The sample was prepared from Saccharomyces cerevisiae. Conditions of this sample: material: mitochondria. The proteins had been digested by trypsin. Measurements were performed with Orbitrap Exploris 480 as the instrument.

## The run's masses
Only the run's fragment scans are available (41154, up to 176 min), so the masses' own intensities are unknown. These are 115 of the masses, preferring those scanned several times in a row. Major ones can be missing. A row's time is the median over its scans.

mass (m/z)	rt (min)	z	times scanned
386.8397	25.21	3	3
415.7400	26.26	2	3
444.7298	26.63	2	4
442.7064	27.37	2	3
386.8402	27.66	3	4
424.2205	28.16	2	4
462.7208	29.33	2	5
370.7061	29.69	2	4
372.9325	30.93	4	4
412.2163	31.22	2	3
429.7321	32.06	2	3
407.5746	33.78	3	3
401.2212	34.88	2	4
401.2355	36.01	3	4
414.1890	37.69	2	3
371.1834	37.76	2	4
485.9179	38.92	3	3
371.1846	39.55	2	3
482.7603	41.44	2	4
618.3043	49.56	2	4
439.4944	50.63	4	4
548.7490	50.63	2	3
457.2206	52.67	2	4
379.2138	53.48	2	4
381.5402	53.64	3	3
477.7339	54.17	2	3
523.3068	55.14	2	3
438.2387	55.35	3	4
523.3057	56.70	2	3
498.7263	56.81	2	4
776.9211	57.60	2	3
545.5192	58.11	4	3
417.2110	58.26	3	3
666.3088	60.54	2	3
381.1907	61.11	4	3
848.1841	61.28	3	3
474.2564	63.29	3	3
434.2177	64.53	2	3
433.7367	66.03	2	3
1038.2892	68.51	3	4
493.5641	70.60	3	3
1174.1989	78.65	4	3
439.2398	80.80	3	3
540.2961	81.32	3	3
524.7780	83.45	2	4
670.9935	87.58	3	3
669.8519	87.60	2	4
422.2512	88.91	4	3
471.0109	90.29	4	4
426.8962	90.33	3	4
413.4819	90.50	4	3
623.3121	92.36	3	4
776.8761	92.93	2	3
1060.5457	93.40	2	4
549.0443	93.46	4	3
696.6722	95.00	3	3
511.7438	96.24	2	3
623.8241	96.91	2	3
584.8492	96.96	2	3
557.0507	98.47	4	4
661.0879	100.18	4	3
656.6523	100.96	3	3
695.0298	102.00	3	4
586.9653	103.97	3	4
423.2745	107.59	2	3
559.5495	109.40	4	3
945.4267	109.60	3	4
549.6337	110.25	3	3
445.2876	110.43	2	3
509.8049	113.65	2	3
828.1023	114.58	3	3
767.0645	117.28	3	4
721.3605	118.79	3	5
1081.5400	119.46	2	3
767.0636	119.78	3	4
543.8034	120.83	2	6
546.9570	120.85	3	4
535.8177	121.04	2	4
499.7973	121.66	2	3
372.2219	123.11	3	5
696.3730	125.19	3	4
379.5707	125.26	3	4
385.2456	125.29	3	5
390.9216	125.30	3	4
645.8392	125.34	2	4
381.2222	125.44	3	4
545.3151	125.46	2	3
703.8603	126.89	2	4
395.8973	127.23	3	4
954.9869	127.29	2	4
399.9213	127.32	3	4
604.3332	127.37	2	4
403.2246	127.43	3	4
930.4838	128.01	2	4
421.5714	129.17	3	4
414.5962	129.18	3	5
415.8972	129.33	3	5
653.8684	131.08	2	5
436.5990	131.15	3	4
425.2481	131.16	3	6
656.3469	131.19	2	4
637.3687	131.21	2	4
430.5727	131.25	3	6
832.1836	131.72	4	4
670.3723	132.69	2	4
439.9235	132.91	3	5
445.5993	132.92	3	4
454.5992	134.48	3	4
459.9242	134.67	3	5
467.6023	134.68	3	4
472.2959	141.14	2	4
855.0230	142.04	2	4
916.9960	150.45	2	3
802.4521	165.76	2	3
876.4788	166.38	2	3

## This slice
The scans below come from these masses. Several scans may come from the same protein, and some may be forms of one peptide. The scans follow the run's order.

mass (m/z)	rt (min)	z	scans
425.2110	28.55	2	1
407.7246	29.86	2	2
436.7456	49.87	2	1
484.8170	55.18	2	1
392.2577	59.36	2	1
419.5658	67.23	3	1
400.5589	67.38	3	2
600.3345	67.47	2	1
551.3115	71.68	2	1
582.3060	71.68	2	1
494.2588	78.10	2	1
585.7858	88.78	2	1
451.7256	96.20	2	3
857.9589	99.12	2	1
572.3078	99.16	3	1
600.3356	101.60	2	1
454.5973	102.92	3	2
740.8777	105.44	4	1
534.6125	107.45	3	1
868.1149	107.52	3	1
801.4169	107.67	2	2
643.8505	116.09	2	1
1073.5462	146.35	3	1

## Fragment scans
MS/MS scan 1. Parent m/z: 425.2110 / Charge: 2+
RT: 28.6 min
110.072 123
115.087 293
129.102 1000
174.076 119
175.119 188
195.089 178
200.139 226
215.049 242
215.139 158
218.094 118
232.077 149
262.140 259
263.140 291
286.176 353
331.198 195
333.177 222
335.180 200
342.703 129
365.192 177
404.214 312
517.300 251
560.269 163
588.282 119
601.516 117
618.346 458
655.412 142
Best hit: AC[Carbamidomethyl]TLAAKD 0.99
Peak labels: 262.140 = y2 | 333.177 = y3 | 404.214 = y4 | 517.300 = y5 | 618.346 = y6 | 232.077 = b2 | 588.282 = b6 | 286.176 = internal TLA

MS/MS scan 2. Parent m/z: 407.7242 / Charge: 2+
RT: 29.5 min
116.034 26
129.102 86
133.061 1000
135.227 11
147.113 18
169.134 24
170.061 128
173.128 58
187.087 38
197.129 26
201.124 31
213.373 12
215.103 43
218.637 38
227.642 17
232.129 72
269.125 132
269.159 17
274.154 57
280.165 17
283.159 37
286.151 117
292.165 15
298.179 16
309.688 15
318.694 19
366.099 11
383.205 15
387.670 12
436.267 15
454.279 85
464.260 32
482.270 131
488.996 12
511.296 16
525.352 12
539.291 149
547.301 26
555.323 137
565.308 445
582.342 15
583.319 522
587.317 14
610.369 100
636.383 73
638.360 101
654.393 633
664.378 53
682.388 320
Best hit: ERPVTVN 0.98
Peak labels: 133.061 = y1 | 232.129 = y2 | 286.151 = b2 | 383.205 = b3 | 482.270 = b4 | 583.319 = b5 | 292.165 = b5(2+) | 682.388 = b6 | 116.034 = y1-17 | 215.103 = y2-17 | 269.125 = b2-17 | 464.260 = b4-18 | 565.308 = b5-18 | 283.159 = b5-18(2+) | 664.378 = b6-18 | 454.279 = a4 | 555.323 = a5 | 654.393 = a6 | 169.134 = internal PV-28 | 173.128 = internal VT-28 | 197.129 = internal PV | 201.124 = internal VT | 280.165 = internal PVT-18 | 298.179 = internal PVT

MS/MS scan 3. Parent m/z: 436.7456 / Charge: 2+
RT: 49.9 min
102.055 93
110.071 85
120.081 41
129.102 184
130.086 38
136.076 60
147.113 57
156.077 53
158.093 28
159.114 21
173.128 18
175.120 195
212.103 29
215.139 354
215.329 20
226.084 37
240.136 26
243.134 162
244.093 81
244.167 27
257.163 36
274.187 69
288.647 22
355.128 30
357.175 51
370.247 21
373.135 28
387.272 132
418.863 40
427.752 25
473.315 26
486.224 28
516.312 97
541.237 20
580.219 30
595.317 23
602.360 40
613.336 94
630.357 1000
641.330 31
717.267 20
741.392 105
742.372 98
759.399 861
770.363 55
Best hit: IENEIVR 0.99
Peak labels: 175.120 = y1 | 274.187 = y2 | 387.272 = y3 | 516.312 = y4 | 630.357 = y5 | 759.399 = y6 | 243.134 = b2 | 357.175 = b3 | 486.224 = b4 | 158.093 = y1-17 | 257.163 = y2-17 | 370.247 = y3-17 | 613.336 = y5-17 | 741.392 = y6-18 | 742.372 = y6-17 | 215.139 = a2 | 226.084 = internal EN-18 | 244.093 = internal EN | 355.128 = internal ENE-18 | 373.135 = internal ENE | 102.055 = imm. E

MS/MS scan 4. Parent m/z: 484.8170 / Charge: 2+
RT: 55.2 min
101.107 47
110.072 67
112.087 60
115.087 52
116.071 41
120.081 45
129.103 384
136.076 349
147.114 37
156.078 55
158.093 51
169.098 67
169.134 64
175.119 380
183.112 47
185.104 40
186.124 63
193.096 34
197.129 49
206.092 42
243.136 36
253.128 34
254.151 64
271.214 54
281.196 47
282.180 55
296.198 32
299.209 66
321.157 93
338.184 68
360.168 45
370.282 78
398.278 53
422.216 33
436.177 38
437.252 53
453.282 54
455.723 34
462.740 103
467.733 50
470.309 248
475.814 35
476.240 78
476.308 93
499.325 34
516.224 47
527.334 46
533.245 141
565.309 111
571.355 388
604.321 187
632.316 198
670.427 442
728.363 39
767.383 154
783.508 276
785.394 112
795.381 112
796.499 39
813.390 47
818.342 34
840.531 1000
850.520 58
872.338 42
Best hit: KGLVTPVVR 0.99
Peak labels: 175.119 = y1 | 470.309 = y4 | 571.355 = y5 | 670.427 = y6 | 783.508 = y7 | 840.531 = y8 | 186.124 = b2 | 299.209 = b3 | 398.278 = b4 | 499.325 = b5 | 158.093 = y1-17 | 453.282 = y4-17 | 169.098 = b2-17 | 281.196 = b3-18 | 282.180 = b3-17 | 101.107 = a1 | 271.214 = a3 | 370.282 = a4 | 475.814 = p-18(2+) | 476.308 = p-17(2+) | 169.134 = internal PV-28 | 197.129 = internal PV | 296.198 = internal PVV | 112.087 = imm. R-17

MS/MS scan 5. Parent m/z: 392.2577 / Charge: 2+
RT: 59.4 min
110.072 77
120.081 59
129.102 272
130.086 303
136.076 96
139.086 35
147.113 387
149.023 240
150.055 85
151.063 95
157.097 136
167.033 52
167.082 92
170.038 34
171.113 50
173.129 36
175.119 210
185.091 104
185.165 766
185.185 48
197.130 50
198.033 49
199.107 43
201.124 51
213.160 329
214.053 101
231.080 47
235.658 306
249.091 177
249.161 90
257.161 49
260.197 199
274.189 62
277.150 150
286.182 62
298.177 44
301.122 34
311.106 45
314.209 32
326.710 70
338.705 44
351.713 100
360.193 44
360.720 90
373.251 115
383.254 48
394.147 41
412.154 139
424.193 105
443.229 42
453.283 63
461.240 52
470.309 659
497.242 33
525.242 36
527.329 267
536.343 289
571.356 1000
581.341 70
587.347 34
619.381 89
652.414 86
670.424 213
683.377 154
Against scan 4, this peptide measures about 185.12 Da lighter. Recurring here: scan 4's y1, y4, y5 and y6. Shifted by that mass: that scan's b4 to 213.160 (b2 here), b5 to 314.209 (b3 here).
Best hit: LVTPVVR 0.99
Peak labels: 175.119 = y1 | 274.189 = y2 | 373.251 = y3 | 470.309 = y4 | 235.658 = y4(2+) | 571.356 = y5 | 286.182 = y5(2+) | 670.424 = y6 | 213.160 = b2 | 314.209 = b3 | 257.161 = y2-17 | 453.283 = y4-17 | 652.414 = y6-18 | 326.710 = y6-18(2+) | 185.165 = a2 | 383.254 = p-18(2+) | 171.113 = internal TP-28 | 173.129 = internal VT-28 | 197.130 = internal PV | 199.107 = internal TP | 201.124 = internal VT | 298.177 = internal VTP

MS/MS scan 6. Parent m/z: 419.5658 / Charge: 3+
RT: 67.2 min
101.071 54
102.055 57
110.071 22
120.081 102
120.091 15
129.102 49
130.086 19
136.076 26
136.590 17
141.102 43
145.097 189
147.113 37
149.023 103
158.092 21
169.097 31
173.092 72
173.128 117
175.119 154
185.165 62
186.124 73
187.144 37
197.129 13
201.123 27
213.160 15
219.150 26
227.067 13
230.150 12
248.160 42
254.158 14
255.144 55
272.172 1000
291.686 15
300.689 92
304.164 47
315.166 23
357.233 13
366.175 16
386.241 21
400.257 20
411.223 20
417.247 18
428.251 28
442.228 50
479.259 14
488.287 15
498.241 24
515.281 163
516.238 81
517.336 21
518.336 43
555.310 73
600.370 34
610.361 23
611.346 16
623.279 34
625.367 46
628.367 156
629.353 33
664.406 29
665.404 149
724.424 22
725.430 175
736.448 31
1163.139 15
Best hit: TVK[Carbamidomethyl]ELIEDPR 0.70
Peak labels: 175.119 = y1 | 272.172 = y2 | 136.590 = y2(2+) | 516.238 = y4 | 315.166 = y5(2+) | 201.123 = b2 | 386.241 = b3 | 515.281 = b4 | 628.367 = b5 | 158.092 = y1-17 | 255.144 = y2-17 | 610.361 = b5-18 | 724.424 = b6-17 | 173.128 = a2 | 600.370 = a5 | 428.251 = internal K[Carbamidomethyl]EL | 102.055 = imm. E

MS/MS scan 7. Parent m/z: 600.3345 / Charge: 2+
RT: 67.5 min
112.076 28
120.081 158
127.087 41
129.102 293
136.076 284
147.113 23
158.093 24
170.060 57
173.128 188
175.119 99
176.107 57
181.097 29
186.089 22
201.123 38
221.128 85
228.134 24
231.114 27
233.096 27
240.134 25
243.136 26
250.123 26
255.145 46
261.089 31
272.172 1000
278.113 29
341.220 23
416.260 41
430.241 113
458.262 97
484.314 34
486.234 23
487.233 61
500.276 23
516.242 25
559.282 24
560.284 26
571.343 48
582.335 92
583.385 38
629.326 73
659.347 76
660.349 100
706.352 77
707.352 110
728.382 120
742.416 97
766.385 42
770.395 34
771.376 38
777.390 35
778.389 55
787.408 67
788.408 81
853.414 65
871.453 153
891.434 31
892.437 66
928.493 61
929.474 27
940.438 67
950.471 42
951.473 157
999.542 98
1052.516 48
Best hit: TVKELIEDPR 0.99
Peak labels: 175.119 = y1 | 272.172 = y2 | 516.242 = y4 | 629.326 = y5 | 742.416 = y6 | 871.453 = y7 | 999.542 = y8 | 500.276 = y8(2+) | 201.123 = b2 | 458.262 = b4 | 571.343 = b5 | 928.493 = b8 | 158.093 = y1-17 | 255.145 = y2-17 | 173.128 = a2 | 484.314 = internal KELI

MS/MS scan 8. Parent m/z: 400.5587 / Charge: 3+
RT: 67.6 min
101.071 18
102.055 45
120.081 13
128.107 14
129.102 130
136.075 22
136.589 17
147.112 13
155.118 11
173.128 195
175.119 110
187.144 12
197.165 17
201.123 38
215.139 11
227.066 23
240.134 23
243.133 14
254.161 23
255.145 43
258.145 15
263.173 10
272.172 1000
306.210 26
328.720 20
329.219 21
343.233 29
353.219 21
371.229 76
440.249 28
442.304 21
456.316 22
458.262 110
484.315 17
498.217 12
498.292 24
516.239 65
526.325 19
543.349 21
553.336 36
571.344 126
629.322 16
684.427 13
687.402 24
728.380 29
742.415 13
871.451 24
The same neutral mass as scan 7, in a different charge state and at about the same time. Recurring here: that scan's b4, b5, y1, y2, y4, y5, y6 and y7.
Best hit: TVKELIEDPR 0.99
Peak labels: 175.119 = y1 | 272.172 = y2 | 136.589 = y2(2+) | 516.239 = y4 | 629.322 = y5 | 742.415 = y6 | 871.451 = y7 | 201.123 = b2 | 329.219 = b3 | 458.262 = b4 | 571.344 = b5 | 684.427 = b6 | 254.161 = y2-18 | 255.145 = y2-17 | 440.249 = b4-18 | 553.336 = b5-18 | 173.128 = a2 | 543.349 = a5 | 215.139 = internal EL-28 | 240.134 = internal KE-18 | 243.133 = internal EL | 258.145 = internal KE | 353.219 = internal KEL-18 | 371.229 = internal KEL | 484.315 = internal KELI | 102.055 = imm. E

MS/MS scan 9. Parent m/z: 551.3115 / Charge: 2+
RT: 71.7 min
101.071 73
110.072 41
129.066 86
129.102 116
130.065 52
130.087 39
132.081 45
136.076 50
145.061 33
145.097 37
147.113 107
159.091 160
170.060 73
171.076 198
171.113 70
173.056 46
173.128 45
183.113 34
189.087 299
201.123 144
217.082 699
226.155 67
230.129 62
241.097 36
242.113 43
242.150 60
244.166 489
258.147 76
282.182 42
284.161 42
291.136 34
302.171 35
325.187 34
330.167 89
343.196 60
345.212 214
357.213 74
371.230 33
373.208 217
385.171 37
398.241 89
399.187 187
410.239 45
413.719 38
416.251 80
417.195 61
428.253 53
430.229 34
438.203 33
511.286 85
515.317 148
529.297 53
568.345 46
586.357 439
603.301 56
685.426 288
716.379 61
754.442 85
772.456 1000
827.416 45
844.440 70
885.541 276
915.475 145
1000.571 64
Best hit: TDISVAVATPK 0.99
Peak labels: 147.113 = y1 | 244.166 = y2 | 345.212 = y3 | 416.251 = y4 | 515.317 = y5 | 586.357 = y6 | 685.426 = y7 | 772.456 = y8 | 885.541 = y9 | 1000.571 = y10 | 217.082 = b2 | 330.167 = b3 | 417.195 = b4 | 129.102 = y1-18 | 130.087 = y1-17 | 226.155 = y2-18 | 398.241 = y4-18 | 568.345 = y6-18 | 754.442 = y8-18 | 399.187 = b4-18 | 189.087 = a2 | 302.171 = a3 | 171.113 = internal VA | 173.128 = internal IS-28 | 183.113 = internal IS-18 | 201.123 = internal IS | 242.150 = internal AVA | 258.147 = internal SVA | 343.196 = internal AVAT | 357.213 = internal SVAV | 371.230 = internal ISVA

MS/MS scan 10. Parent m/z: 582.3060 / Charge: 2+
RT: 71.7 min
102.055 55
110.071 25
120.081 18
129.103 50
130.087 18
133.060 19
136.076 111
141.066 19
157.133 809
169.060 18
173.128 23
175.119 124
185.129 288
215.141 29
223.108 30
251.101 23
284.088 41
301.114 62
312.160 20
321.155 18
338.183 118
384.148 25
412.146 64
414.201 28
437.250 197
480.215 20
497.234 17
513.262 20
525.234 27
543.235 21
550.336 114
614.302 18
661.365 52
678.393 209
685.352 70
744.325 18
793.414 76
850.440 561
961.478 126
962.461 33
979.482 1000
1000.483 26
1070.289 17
Best hit: AIEGDQIVYR 0.99
Peak labels: 175.119 = y1 | 338.183 = y2 | 437.250 = y3 | 550.336 = y4 | 678.393 = y5 | 793.414 = y6 | 850.440 = y7 | 979.482 = y8 | 185.129 = b2 | 321.155 = y2-17 | 661.365 = y5-17 | 961.478 = y8-18 | 962.461 = y8-17 | 157.133 = a2 | 301.114 = internal GDQ | 414.201 = internal GDQI | 102.055 = imm. E | 136.076 = imm. Y

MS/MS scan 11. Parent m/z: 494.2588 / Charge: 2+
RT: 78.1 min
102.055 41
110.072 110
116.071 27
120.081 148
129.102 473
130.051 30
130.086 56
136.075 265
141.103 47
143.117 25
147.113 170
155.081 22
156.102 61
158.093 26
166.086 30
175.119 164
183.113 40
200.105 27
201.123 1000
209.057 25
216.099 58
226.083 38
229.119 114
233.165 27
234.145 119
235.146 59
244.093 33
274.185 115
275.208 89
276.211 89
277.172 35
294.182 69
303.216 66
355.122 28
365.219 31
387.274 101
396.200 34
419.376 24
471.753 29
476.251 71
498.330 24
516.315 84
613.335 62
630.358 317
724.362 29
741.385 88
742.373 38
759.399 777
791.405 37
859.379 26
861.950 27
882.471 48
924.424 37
Against scan 3, the neutral mass is about 115.03 Da heavier. Recurring here: that scan's y1, y2, y3, y4, y5 and y6.
Best hit: DIENEIVR 0.99
Peak labels: 175.119 = y1 | 274.185 = y2 | 387.274 = y3 | 516.315 = y4 | 630.358 = y5 | 759.399 = y6 | 229.119 = b2 | 158.093 = y1-17 | 613.335 = y5-17 | 741.385 = y6-18 | 742.373 = y6-17 | 201.123 = a2 | 216.099 = internal EN-28 | 226.083 = internal EN-18 | 244.093 = internal EN | 102.055 = imm. E

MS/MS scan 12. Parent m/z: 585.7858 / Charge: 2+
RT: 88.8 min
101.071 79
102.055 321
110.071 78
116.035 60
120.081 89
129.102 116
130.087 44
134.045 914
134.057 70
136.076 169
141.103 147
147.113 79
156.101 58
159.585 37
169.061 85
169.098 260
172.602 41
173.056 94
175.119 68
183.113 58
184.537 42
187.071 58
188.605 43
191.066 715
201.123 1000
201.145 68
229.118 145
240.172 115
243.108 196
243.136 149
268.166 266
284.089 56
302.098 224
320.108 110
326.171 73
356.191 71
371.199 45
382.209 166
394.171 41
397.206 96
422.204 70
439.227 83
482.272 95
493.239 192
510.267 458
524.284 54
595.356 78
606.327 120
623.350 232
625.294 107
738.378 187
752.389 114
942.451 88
Best hit: DIPAVNGAIEGD 0.99
Peak labels: 134.045 = y1 | 191.066 = y2 | 320.108 = y3 | 942.451 = y10 | 229.118 = b2 | 326.171 = b3 | 397.206 = b4 | 738.378 = b8 | 116.035 = y1-18 | 173.056 = y2-18 | 302.098 = y3-18 | 201.123 = a2 | 141.103 = internal PA-28 | 169.061 = internal EG-18 | 169.098 = internal PA | 187.071 = internal EG | 243.108 = internal NGA | 243.136 = internal IE | 268.166 = internal PAV | 356.191 = internal NGAI | 382.209 = internal PAVN | 439.227 = internal PAVNG | 510.267 = internal PAVNGA | 102.055 = imm. E

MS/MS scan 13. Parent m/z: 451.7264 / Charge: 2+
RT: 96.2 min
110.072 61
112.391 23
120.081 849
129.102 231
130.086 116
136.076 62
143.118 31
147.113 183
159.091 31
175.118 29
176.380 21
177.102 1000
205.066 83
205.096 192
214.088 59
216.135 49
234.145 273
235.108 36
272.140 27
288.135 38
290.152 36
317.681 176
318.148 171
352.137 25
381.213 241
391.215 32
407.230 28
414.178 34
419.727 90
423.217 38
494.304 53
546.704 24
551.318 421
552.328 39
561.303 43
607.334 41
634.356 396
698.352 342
Best hit: GFM[Oxidation]GLFSK 0.99
Peak labels: 147.113 = y1 | 234.145 = y2 | 381.213 = y3 | 494.304 = y4 | 551.318 = y5 | 698.352 = y6 | 423.217 = y7(2+) | 205.096 = b2 | 352.137 = b3 | 129.102 = y1-18 | 130.086 = y1-17 | 216.135 = y2-18 | 634.356 = y6-64 | 391.215 = y7-64(2+) | 288.135 = b3-64 | 177.102 = a2 | 419.727 = p-64(2+) | 205.066 = internal M[Oxidation]G | 235.108 = internal FS | 318.148 = internal M[Oxidation]GL | 120.081 = imm. F

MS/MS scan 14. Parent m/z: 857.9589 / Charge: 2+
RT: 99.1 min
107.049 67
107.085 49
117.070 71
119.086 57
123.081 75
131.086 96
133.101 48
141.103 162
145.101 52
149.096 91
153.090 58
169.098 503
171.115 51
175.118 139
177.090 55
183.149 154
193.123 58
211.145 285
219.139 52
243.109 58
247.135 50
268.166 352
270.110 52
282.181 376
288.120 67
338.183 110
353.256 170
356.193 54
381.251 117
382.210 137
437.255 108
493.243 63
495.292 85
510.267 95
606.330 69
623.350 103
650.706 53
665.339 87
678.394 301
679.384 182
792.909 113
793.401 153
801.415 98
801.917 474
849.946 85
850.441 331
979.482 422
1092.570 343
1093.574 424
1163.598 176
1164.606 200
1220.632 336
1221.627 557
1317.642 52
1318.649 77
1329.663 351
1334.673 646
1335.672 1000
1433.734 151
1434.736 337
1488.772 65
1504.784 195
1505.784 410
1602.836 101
Against scan 10, the neutral mass is about 551.31 Da heavier. Shared peaks include that scan's y1, y2, y3, y5, y7 and y8.
Best hit: IPAVNGAIEGDQIVYR 0.99
Peak labels: 175.118 = y1 | 338.183 = y2 | 437.255 = y3 | 678.394 = y5 | 850.441 = y7 | 979.482 = y8 | 1092.570 = y9 | 1163.598 = y10 | 1220.632 = y11 | 1334.673 = y12 | 1433.734 = y13 | 1504.784 = y14 | 801.415 = y15(2+) | 211.145 = b2 | 282.181 = b3 | 381.251 = b4 | 495.292 = b5 | 623.350 = b7 | 1317.642 = y12-17 | 792.909 = y15-17(2+) | 606.330 = b7-17 | 183.149 = a2 | 353.256 = a4 | 243.109 = internal NGA | 268.166 = internal PAV | 356.193 = internal NGAI | 382.210 = internal PAVN | 510.267 = internal PAVNGA | 1093.574 = y9 13C | 1164.606 = y10 13C | 1318.649 = y12-17 13C | 1335.672 = y12 13C

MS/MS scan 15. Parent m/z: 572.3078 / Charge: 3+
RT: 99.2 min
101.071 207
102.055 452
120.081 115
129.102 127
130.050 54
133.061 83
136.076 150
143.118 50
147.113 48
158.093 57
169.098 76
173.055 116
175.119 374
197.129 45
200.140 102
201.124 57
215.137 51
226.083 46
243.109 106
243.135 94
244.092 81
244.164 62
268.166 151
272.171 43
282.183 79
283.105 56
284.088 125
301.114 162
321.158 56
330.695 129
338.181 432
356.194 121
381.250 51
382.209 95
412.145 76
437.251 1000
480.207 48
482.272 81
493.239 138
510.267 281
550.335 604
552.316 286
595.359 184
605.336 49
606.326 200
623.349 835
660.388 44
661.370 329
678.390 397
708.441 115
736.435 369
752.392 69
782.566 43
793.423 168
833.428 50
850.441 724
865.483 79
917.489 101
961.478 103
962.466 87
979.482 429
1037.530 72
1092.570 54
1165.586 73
Same neutral mass as scan 14, in a different charge state and at about the same time. Shared peaks include that scan's b7, y1, y2, y3, y5, y7, y8 and y9.
Best hit: IPAVNGAIEGDQIVYR 0.99
Peak labels: 175.119 = y1 | 338.181 = y2 | 437.251 = y3 | 550.335 = y4 | 678.390 = y5 | 793.423 = y6 | 850.441 = y7 | 979.482 = y8 | 1092.570 = y9 | 282.183 = b3 | 381.250 = b4 | 552.316 = b6 | 623.349 = b7 | 736.435 = b8 | 865.483 = b9 | 1037.530 = b11 | 1165.586 = b12 | 158.093 = y1-17 | 321.158 = y2-17 | 661.370 = y5-17 | 833.428 = y7-17 | 961.478 = y8-18 | 962.466 = y8-17 | 605.336 = b7-18 | 606.326 = b7-17 | 595.359 = a7 | 708.441 = a8 | 169.098 = internal PA | 173.055 = internal GD | 215.137 = internal IE-28 | 243.109 = internal NGA | 243.135 = internal IE | 244.092 = internal DQ | 268.166 = internal PAV | 301.114 = internal GDQ | 356.194 = internal NGAI | 382.209 = internal PAVN | 510.267 = internal PAVNGA | 101.071 = imm. Q | 102.055 = imm. E | 136.076 = imm. Y

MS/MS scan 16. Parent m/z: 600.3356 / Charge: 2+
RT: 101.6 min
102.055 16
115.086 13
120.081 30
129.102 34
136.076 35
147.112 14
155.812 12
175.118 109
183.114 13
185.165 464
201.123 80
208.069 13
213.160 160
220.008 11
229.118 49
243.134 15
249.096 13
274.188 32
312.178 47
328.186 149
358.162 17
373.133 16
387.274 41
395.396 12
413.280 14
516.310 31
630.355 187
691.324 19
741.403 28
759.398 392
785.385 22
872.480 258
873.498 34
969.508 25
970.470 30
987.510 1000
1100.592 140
Compared with scan 11, the neutral mass is about 212.15 Da heavier. Shared peaks include that scan's y1, y2, y3, y4, y5 and y6.
Best hit: VLDIENEIVR 0.99
Peak labels: 175.118 = y1 | 274.188 = y2 | 387.274 = y3 | 516.310 = y4 | 630.355 = y5 | 759.398 = y6 | 872.480 = y7 | 987.510 = y8 | 1100.592 = y9 | 213.160 = b2 | 328.186 = b3 | 185.165 = a2 | 201.123 = internal LD-28 | 229.118 = internal LD | 243.134 = internal IE | 358.162 = internal DIE | 373.133 = internal ENE | 102.055 = imm. E

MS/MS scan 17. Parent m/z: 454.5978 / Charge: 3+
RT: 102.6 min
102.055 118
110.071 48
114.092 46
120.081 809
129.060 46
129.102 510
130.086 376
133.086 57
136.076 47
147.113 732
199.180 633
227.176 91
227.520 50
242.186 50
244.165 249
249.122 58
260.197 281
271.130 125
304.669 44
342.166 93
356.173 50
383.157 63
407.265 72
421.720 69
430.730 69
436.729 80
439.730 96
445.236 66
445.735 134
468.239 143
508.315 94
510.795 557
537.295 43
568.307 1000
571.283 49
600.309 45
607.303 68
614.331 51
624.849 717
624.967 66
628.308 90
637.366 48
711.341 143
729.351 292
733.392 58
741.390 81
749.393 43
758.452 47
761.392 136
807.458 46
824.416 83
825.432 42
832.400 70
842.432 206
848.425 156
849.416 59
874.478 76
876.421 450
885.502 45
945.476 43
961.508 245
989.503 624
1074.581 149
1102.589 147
Best hit: LLDGREAVTFLK 0.99
Peak labels: 147.113 = y1 | 260.197 = y2 | 407.265 = y3 | 508.315 = y4 | 807.458 = y7 | 510.795 = y9(2+) | 568.307 = y10(2+) | 624.849 = y11(2+) | 227.176 = b2 | 1102.589 = b10 | 129.102 = y1-18 | 130.086 = y1-17 | 242.186 = y2-18 | 199.180 = a2 | 249.122 = internal TF | 102.055 = imm. E | 120.081 = imm. F

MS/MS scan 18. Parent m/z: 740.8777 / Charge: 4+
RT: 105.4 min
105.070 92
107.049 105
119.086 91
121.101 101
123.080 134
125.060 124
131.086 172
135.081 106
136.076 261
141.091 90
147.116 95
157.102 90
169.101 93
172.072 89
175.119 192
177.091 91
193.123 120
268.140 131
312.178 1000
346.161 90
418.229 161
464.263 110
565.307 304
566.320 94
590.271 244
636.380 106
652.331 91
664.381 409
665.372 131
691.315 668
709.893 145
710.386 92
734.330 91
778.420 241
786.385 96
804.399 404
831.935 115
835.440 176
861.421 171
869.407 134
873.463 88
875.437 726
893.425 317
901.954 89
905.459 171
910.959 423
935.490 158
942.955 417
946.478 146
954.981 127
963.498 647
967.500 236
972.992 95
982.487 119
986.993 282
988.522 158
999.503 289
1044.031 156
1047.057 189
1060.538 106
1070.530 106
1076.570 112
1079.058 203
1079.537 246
Best hit: ERPVTVNGQIVSR[Methyl]PMMYLALTYDHR 0.35
Peak labels: 175.119 = y1 | 312.178 = y2 | 590.271 = y4 | 691.315 = y5 | 346.161 = y5(2+) | 804.399 = y6 | 875.437 = y7 | 988.522 = y8 | 786.385 = y6-18 | 268.140 = b2-18 | 464.263 = b4-18 | 565.307 = b5-18 | 664.381 = b6-18 | 778.420 = b7-18 | 835.440 = b8-18 | 418.229 = b8-18(2+) | 963.498 = b9-18 | 172.072 = internal NG | 136.076 = imm. Y

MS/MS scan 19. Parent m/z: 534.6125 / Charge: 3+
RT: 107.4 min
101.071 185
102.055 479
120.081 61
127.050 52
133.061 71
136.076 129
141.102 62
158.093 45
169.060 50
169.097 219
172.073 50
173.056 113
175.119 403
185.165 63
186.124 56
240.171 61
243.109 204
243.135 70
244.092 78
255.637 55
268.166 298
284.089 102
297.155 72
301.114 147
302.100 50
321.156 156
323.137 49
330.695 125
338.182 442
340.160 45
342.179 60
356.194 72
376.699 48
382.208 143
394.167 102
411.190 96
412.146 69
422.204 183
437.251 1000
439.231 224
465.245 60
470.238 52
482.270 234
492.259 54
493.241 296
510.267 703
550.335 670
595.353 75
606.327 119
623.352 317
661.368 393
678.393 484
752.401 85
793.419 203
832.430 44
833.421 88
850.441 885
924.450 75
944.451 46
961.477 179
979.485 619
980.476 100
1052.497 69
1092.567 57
Against scan 15, the neutral mass is about 113.09 Da lighter. Shared peaks include scan 15's y2, y3, y4, y5, y6, y7, y8 and y9. Moved by the same mass: scan 15's b3 to 169.097 (b2 here), b4 to 268.166 (b3 here), b6 to 439.231 (b5 here), b7 to 510.267 (b6 here), b8 to 623.352 (b7 here).
Best hit: PAVNGAIEGDQIVYR 0.99
Peak labels: 175.119 = y1 | 338.182 = y2 | 437.251 = y3 | 550.335 = y4 | 678.393 = y5 | 793.419 = y6 | 850.441 = y7 | 979.485 = y8 | 1092.567 = y9 | 169.097 = b2 | 268.166 = b3 | 382.208 = b4 | 439.231 = b5 | 510.267 = b6 | 623.352 = b7 | 752.401 = b8 | 924.450 = b10 | 1052.497 = b11 | 158.093 = y1-17 | 321.156 = y2-17 | 661.368 = y5-17 | 832.430 = y7-18 | 833.421 = y7-17 | 961.477 = y8-18 | 422.204 = b5-17 | 492.259 = b6-18 | 493.241 = b6-17 | 606.327 = b7-17 | 141.102 = a2 | 240.171 = a3 | 482.270 = a6 | 595.353 = a7 | 172.073 = internal NG | 173.056 = internal GD | 243.109 = internal NGA | 243.135 = internal IE | 244.092 = internal DQ | 284.089 = internal EGD-18 | 301.114 = internal GDQ | 302.100 = internal EGD | 342.179 = internal AVNG | 356.194 = internal NGAI | 101.071 = imm. Q | 102.055 = imm. E | 136.076 = imm. Y

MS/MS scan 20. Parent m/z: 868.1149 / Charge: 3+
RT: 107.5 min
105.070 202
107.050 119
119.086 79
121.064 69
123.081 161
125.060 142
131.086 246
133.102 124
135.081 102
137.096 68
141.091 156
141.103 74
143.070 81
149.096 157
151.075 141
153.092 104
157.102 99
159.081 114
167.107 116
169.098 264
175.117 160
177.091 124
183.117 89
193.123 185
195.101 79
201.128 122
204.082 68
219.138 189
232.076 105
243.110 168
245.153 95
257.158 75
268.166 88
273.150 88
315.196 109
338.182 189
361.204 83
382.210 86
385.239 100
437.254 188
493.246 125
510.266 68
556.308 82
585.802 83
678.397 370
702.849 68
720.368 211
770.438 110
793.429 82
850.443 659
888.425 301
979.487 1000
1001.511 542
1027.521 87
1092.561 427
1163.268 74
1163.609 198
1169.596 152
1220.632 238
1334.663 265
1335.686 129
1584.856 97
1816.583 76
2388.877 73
Against scan 14, this peptide measures about 887.42 Da heavier. Shared peaks include that scan's y3, y5, y7, y8, y9, y10, y11 and y12. Shifted by that mass: scan 14's b3 to 1169.596 (b11 here).
Best hit: AC[Carbamidomethyl]TLAAK[Carbamidomethyl]DIPAVNGAIEGDQIVYR 0.55 or AC[Carbamidomethyl]TLAAKD[Carbamidomethyl]IPAVNGAIEGDQIVYR 0.10
Too few site-determining ions to place the modification firmly.
Peak labels, taking the likeliest candidate: 175.117 = y1 | 338.182 = y2 | 437.254 = y3 | 678.397 = y5 | 793.429 = y6 | 850.443 = y7 | 979.487 = y8 | 1092.561 = y9 | 1163.609 = y10 | 1220.632 = y11 | 1334.663 = y12 | 232.076 = b2 | 888.425 = b8 | 1001.511 = b9 | 1169.596 = b11 | 720.368 = b14(2+) | 204.082 = a2 | 141.103 = internal PA-28 | 169.098 = internal PA | 243.110 = internal NGA | 268.166 = internal PAV | 382.210 = internal PAVN | 510.266 = internal PAVNGA

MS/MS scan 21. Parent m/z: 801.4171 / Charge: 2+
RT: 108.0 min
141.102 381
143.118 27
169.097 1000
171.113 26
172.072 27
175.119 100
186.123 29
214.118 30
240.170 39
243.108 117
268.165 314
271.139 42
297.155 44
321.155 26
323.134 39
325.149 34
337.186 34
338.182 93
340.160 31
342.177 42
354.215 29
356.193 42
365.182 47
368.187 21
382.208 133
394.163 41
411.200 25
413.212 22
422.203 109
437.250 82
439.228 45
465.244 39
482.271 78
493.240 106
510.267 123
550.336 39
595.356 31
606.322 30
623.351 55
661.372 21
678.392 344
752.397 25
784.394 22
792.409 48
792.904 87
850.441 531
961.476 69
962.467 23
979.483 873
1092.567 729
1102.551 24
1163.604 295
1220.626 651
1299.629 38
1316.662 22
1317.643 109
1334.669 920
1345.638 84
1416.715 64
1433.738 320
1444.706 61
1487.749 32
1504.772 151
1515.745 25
Same neutral mass as scan 19, at another charge. Shared peaks include that scan's y1, y2, y3, y4, y5, y7, y8 and y9.
Best hit: PAVNGAIEGDQIVYR 0.99
Peak labels: 175.119 = y1 | 338.182 = y2 | 437.250 = y3 | 550.336 = y4 | 678.392 = y5 | 850.441 = y7 | 979.483 = y8 | 1092.567 = y9 | 1163.604 = y10 | 1220.626 = y11 | 1334.669 = y12 | 1433.738 = y13 | 1504.772 = y14 | 169.097 = b2 | 268.165 = b3 | 382.208 = b4 | 439.228 = b5 | 510.267 = b6 | 623.351 = b7 | 752.397 = b8 | 321.155 = y2-17 | 661.372 = y5-17 | 961.476 = y8-18 | 1316.662 = y12-18 | 1317.643 = y12-17 | 1416.715 = y13-17 | 1487.749 = y14-17 | 365.182 = b4-17 | 422.203 = b5-17 | 493.240 = b6-17 | 606.322 = b7-17 | 141.102 = a2 | 240.170 = a3 | 354.215 = a4 | 482.271 = a6 | 595.356 = a7 | 792.409 = p-18(2+) | 792.904 = p-17(2+) | 143.118 = internal AV-28 | 171.113 = internal AV | 172.072 = internal NG | 186.123 = internal VN-28 | 214.118 = internal VN | 243.108 = internal NGA | 271.139 = internal VNG | 342.177 = internal AVNG | 356.193 = internal NGAI

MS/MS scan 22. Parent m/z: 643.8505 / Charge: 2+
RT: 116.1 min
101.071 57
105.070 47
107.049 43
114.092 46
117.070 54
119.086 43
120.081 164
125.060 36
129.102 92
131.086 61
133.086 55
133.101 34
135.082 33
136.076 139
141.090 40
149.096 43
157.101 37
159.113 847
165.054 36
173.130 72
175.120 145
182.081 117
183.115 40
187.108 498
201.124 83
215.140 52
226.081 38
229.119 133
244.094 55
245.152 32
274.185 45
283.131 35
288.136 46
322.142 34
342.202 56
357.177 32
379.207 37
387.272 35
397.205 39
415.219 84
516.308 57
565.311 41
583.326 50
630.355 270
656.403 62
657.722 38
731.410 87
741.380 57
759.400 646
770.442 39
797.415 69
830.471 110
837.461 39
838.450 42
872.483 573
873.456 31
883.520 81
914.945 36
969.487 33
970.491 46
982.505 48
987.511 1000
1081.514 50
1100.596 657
Compared with scan 16, the neutral mass is about 87.03 Da heavier. The peaks in common include scan 16's y1, y2, y3, y5, y6, y7, y8 and y9. Moved by the same mass: that scan's b3 to 415.219 (b4 here).
Best hit: SVLDIENEIVR 0.99
Peak labels: 175.120 = y1 | 274.185 = y2 | 387.272 = y3 | 630.355 = y5 | 759.400 = y6 | 872.483 = y7 | 987.511 = y8 | 1100.596 = y9 | 187.108 = b2 | 415.219 = b4 | 970.491 = y8-17 | 397.205 = b4-18 | 159.113 = a2 | 201.124 = internal LD-28 | 226.081 = internal EN-18 | 229.119 = internal LD | 244.094 = internal EN | 342.202 = internal LDI | 357.177 = internal IEN

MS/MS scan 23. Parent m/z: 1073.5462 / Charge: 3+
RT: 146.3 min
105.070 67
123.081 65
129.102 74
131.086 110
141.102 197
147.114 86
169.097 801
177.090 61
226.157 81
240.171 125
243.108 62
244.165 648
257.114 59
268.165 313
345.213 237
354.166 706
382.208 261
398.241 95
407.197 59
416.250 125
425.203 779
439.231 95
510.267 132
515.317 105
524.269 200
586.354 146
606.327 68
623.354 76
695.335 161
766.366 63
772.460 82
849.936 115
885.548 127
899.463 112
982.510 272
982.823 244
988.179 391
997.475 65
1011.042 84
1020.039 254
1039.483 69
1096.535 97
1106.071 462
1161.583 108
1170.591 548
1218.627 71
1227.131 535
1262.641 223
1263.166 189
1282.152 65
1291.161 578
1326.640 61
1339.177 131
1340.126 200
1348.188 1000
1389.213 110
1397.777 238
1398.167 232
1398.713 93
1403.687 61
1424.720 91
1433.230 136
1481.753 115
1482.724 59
Compared with scan 9, the neutral mass is about 2117.01 Da heavier. Recurring here: scan 9's y1, y2, y3, y4, y5, y6, y8 and y9.
Best hit: [Formyl]-DIPAVNGAIEGDQIVYRDYTDISVAVATPK 0.85
Peak labels: 147.114 = y1 | 244.165 = y2 | 345.213 = y3 | 416.250 = y4 | 515.317 = y5 | 586.354 = y6 | 772.460 = y8 | 885.548 = y9 | 849.936 = y15(2+) | 899.463 = y16(2+) | 1020.039 = y18(2+) | 1106.071 = y20(2+) | 1170.591 = y21(2+) | 1227.131 = y22(2+) | 1262.641 = y23(2+) | 1291.161 = y24(2+) | 1348.188 = y25(2+) | 1433.230 = y27(2+) | 1481.753 = y28(2+) | 988.179 = y28(3+) | 257.114 = b2 | 354.166 = b3 | 425.203 = b4 | 524.269 = b5 | 695.335 = b7 | 766.366 = b8 | 129.102 = y1-18 | 226.157 = y2-18 | 398.241 = y4-18 | 1011.042 = y18-18(2+) | 1161.583 = y21-18(2+) | 1218.627 = y22-17(2+) | 1282.152 = y24-18(2+) | 1339.177 = y25-18(2+) | 1389.213 = y26-17(2+) | 1424.720 = y27-17(2+) | 407.197 = b4-18 | 1403.687 = b14-18 | 141.102 = internal PA-28 | 169.097 = internal PA | 243.108 = internal NGA | 268.165 = internal PAV | 382.208 = internal PAVN | 439.231 = internal PAVNG | 510.267 = internal PAVNGA

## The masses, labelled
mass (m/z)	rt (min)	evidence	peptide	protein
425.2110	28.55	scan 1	AC[Carbamidomethyl]TLAAKD	KGD2
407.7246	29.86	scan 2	ERPVTVN	KGD2
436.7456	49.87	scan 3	IENEIVR	KGD2
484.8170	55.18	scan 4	KGLVTPVVR	KGD2
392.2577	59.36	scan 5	LVTPVVR	KGD2
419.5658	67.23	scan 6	TVK[Carbamidomethyl]ELIEDPR (uncertain)	KGD2, if the peptide is right
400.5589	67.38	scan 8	TVKELIEDPR	KGD2
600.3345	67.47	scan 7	TVKELIEDPR	KGD2
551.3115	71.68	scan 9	TDISVAVATPK	KGD2
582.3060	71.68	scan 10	AIEGDQIVYR	KGD2
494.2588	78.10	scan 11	DIENEIVR	KGD2
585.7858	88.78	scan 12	DIPAVNGAIEGD	KGD2
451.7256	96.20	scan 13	GFM[Oxidation]GLFSK	KGD2
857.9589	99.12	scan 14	IPAVNGAIEGDQIVYR	KGD2
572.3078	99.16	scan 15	IPAVNGAIEGDQIVYR	KGD2
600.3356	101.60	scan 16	VLDIENEIVR	KGD2
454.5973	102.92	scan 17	LLDGREAVTFLK	KGD2
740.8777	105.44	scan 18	ERPVTVNGQIVSR[Methyl]PMMYLALTYDHR (only a guess)	KGD2, if the peptide is right
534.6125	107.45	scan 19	PAVNGAIEGDQIVYR	KGD2
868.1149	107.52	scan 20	AC[Carbamidomethyl]TLAAK[Carbamidomethyl]DIPAVNGAIEGDQIVYR (uncertain)	KGD2, if the peptide is right
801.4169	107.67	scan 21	PAVNGAIEGDQIVYR	KGD2
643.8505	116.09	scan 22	SVLDIENEIVR	KGD2
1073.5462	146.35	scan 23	[Formyl]-DIPAVNGAIEGDQIVYRDYTDISVAVATPK	KGD2

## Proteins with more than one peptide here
- Scans 1, 2, 3, 4, 5, 7, 8, 9, 10, 11, 12, 13, 14, 15, 16, 17, 19, 21, 22 and 23: 17 peptides of Dihydrolipoyllysine-residue succinyltransferase component of 2-oxoglutarate dehydrogenase complex, mitochondrial (KGD2, P19262). These scans cover residues 292-344, 350-360, 412-418 and 437-458 of its 463 residues. Scans 6, 18 and 20 may belong here too.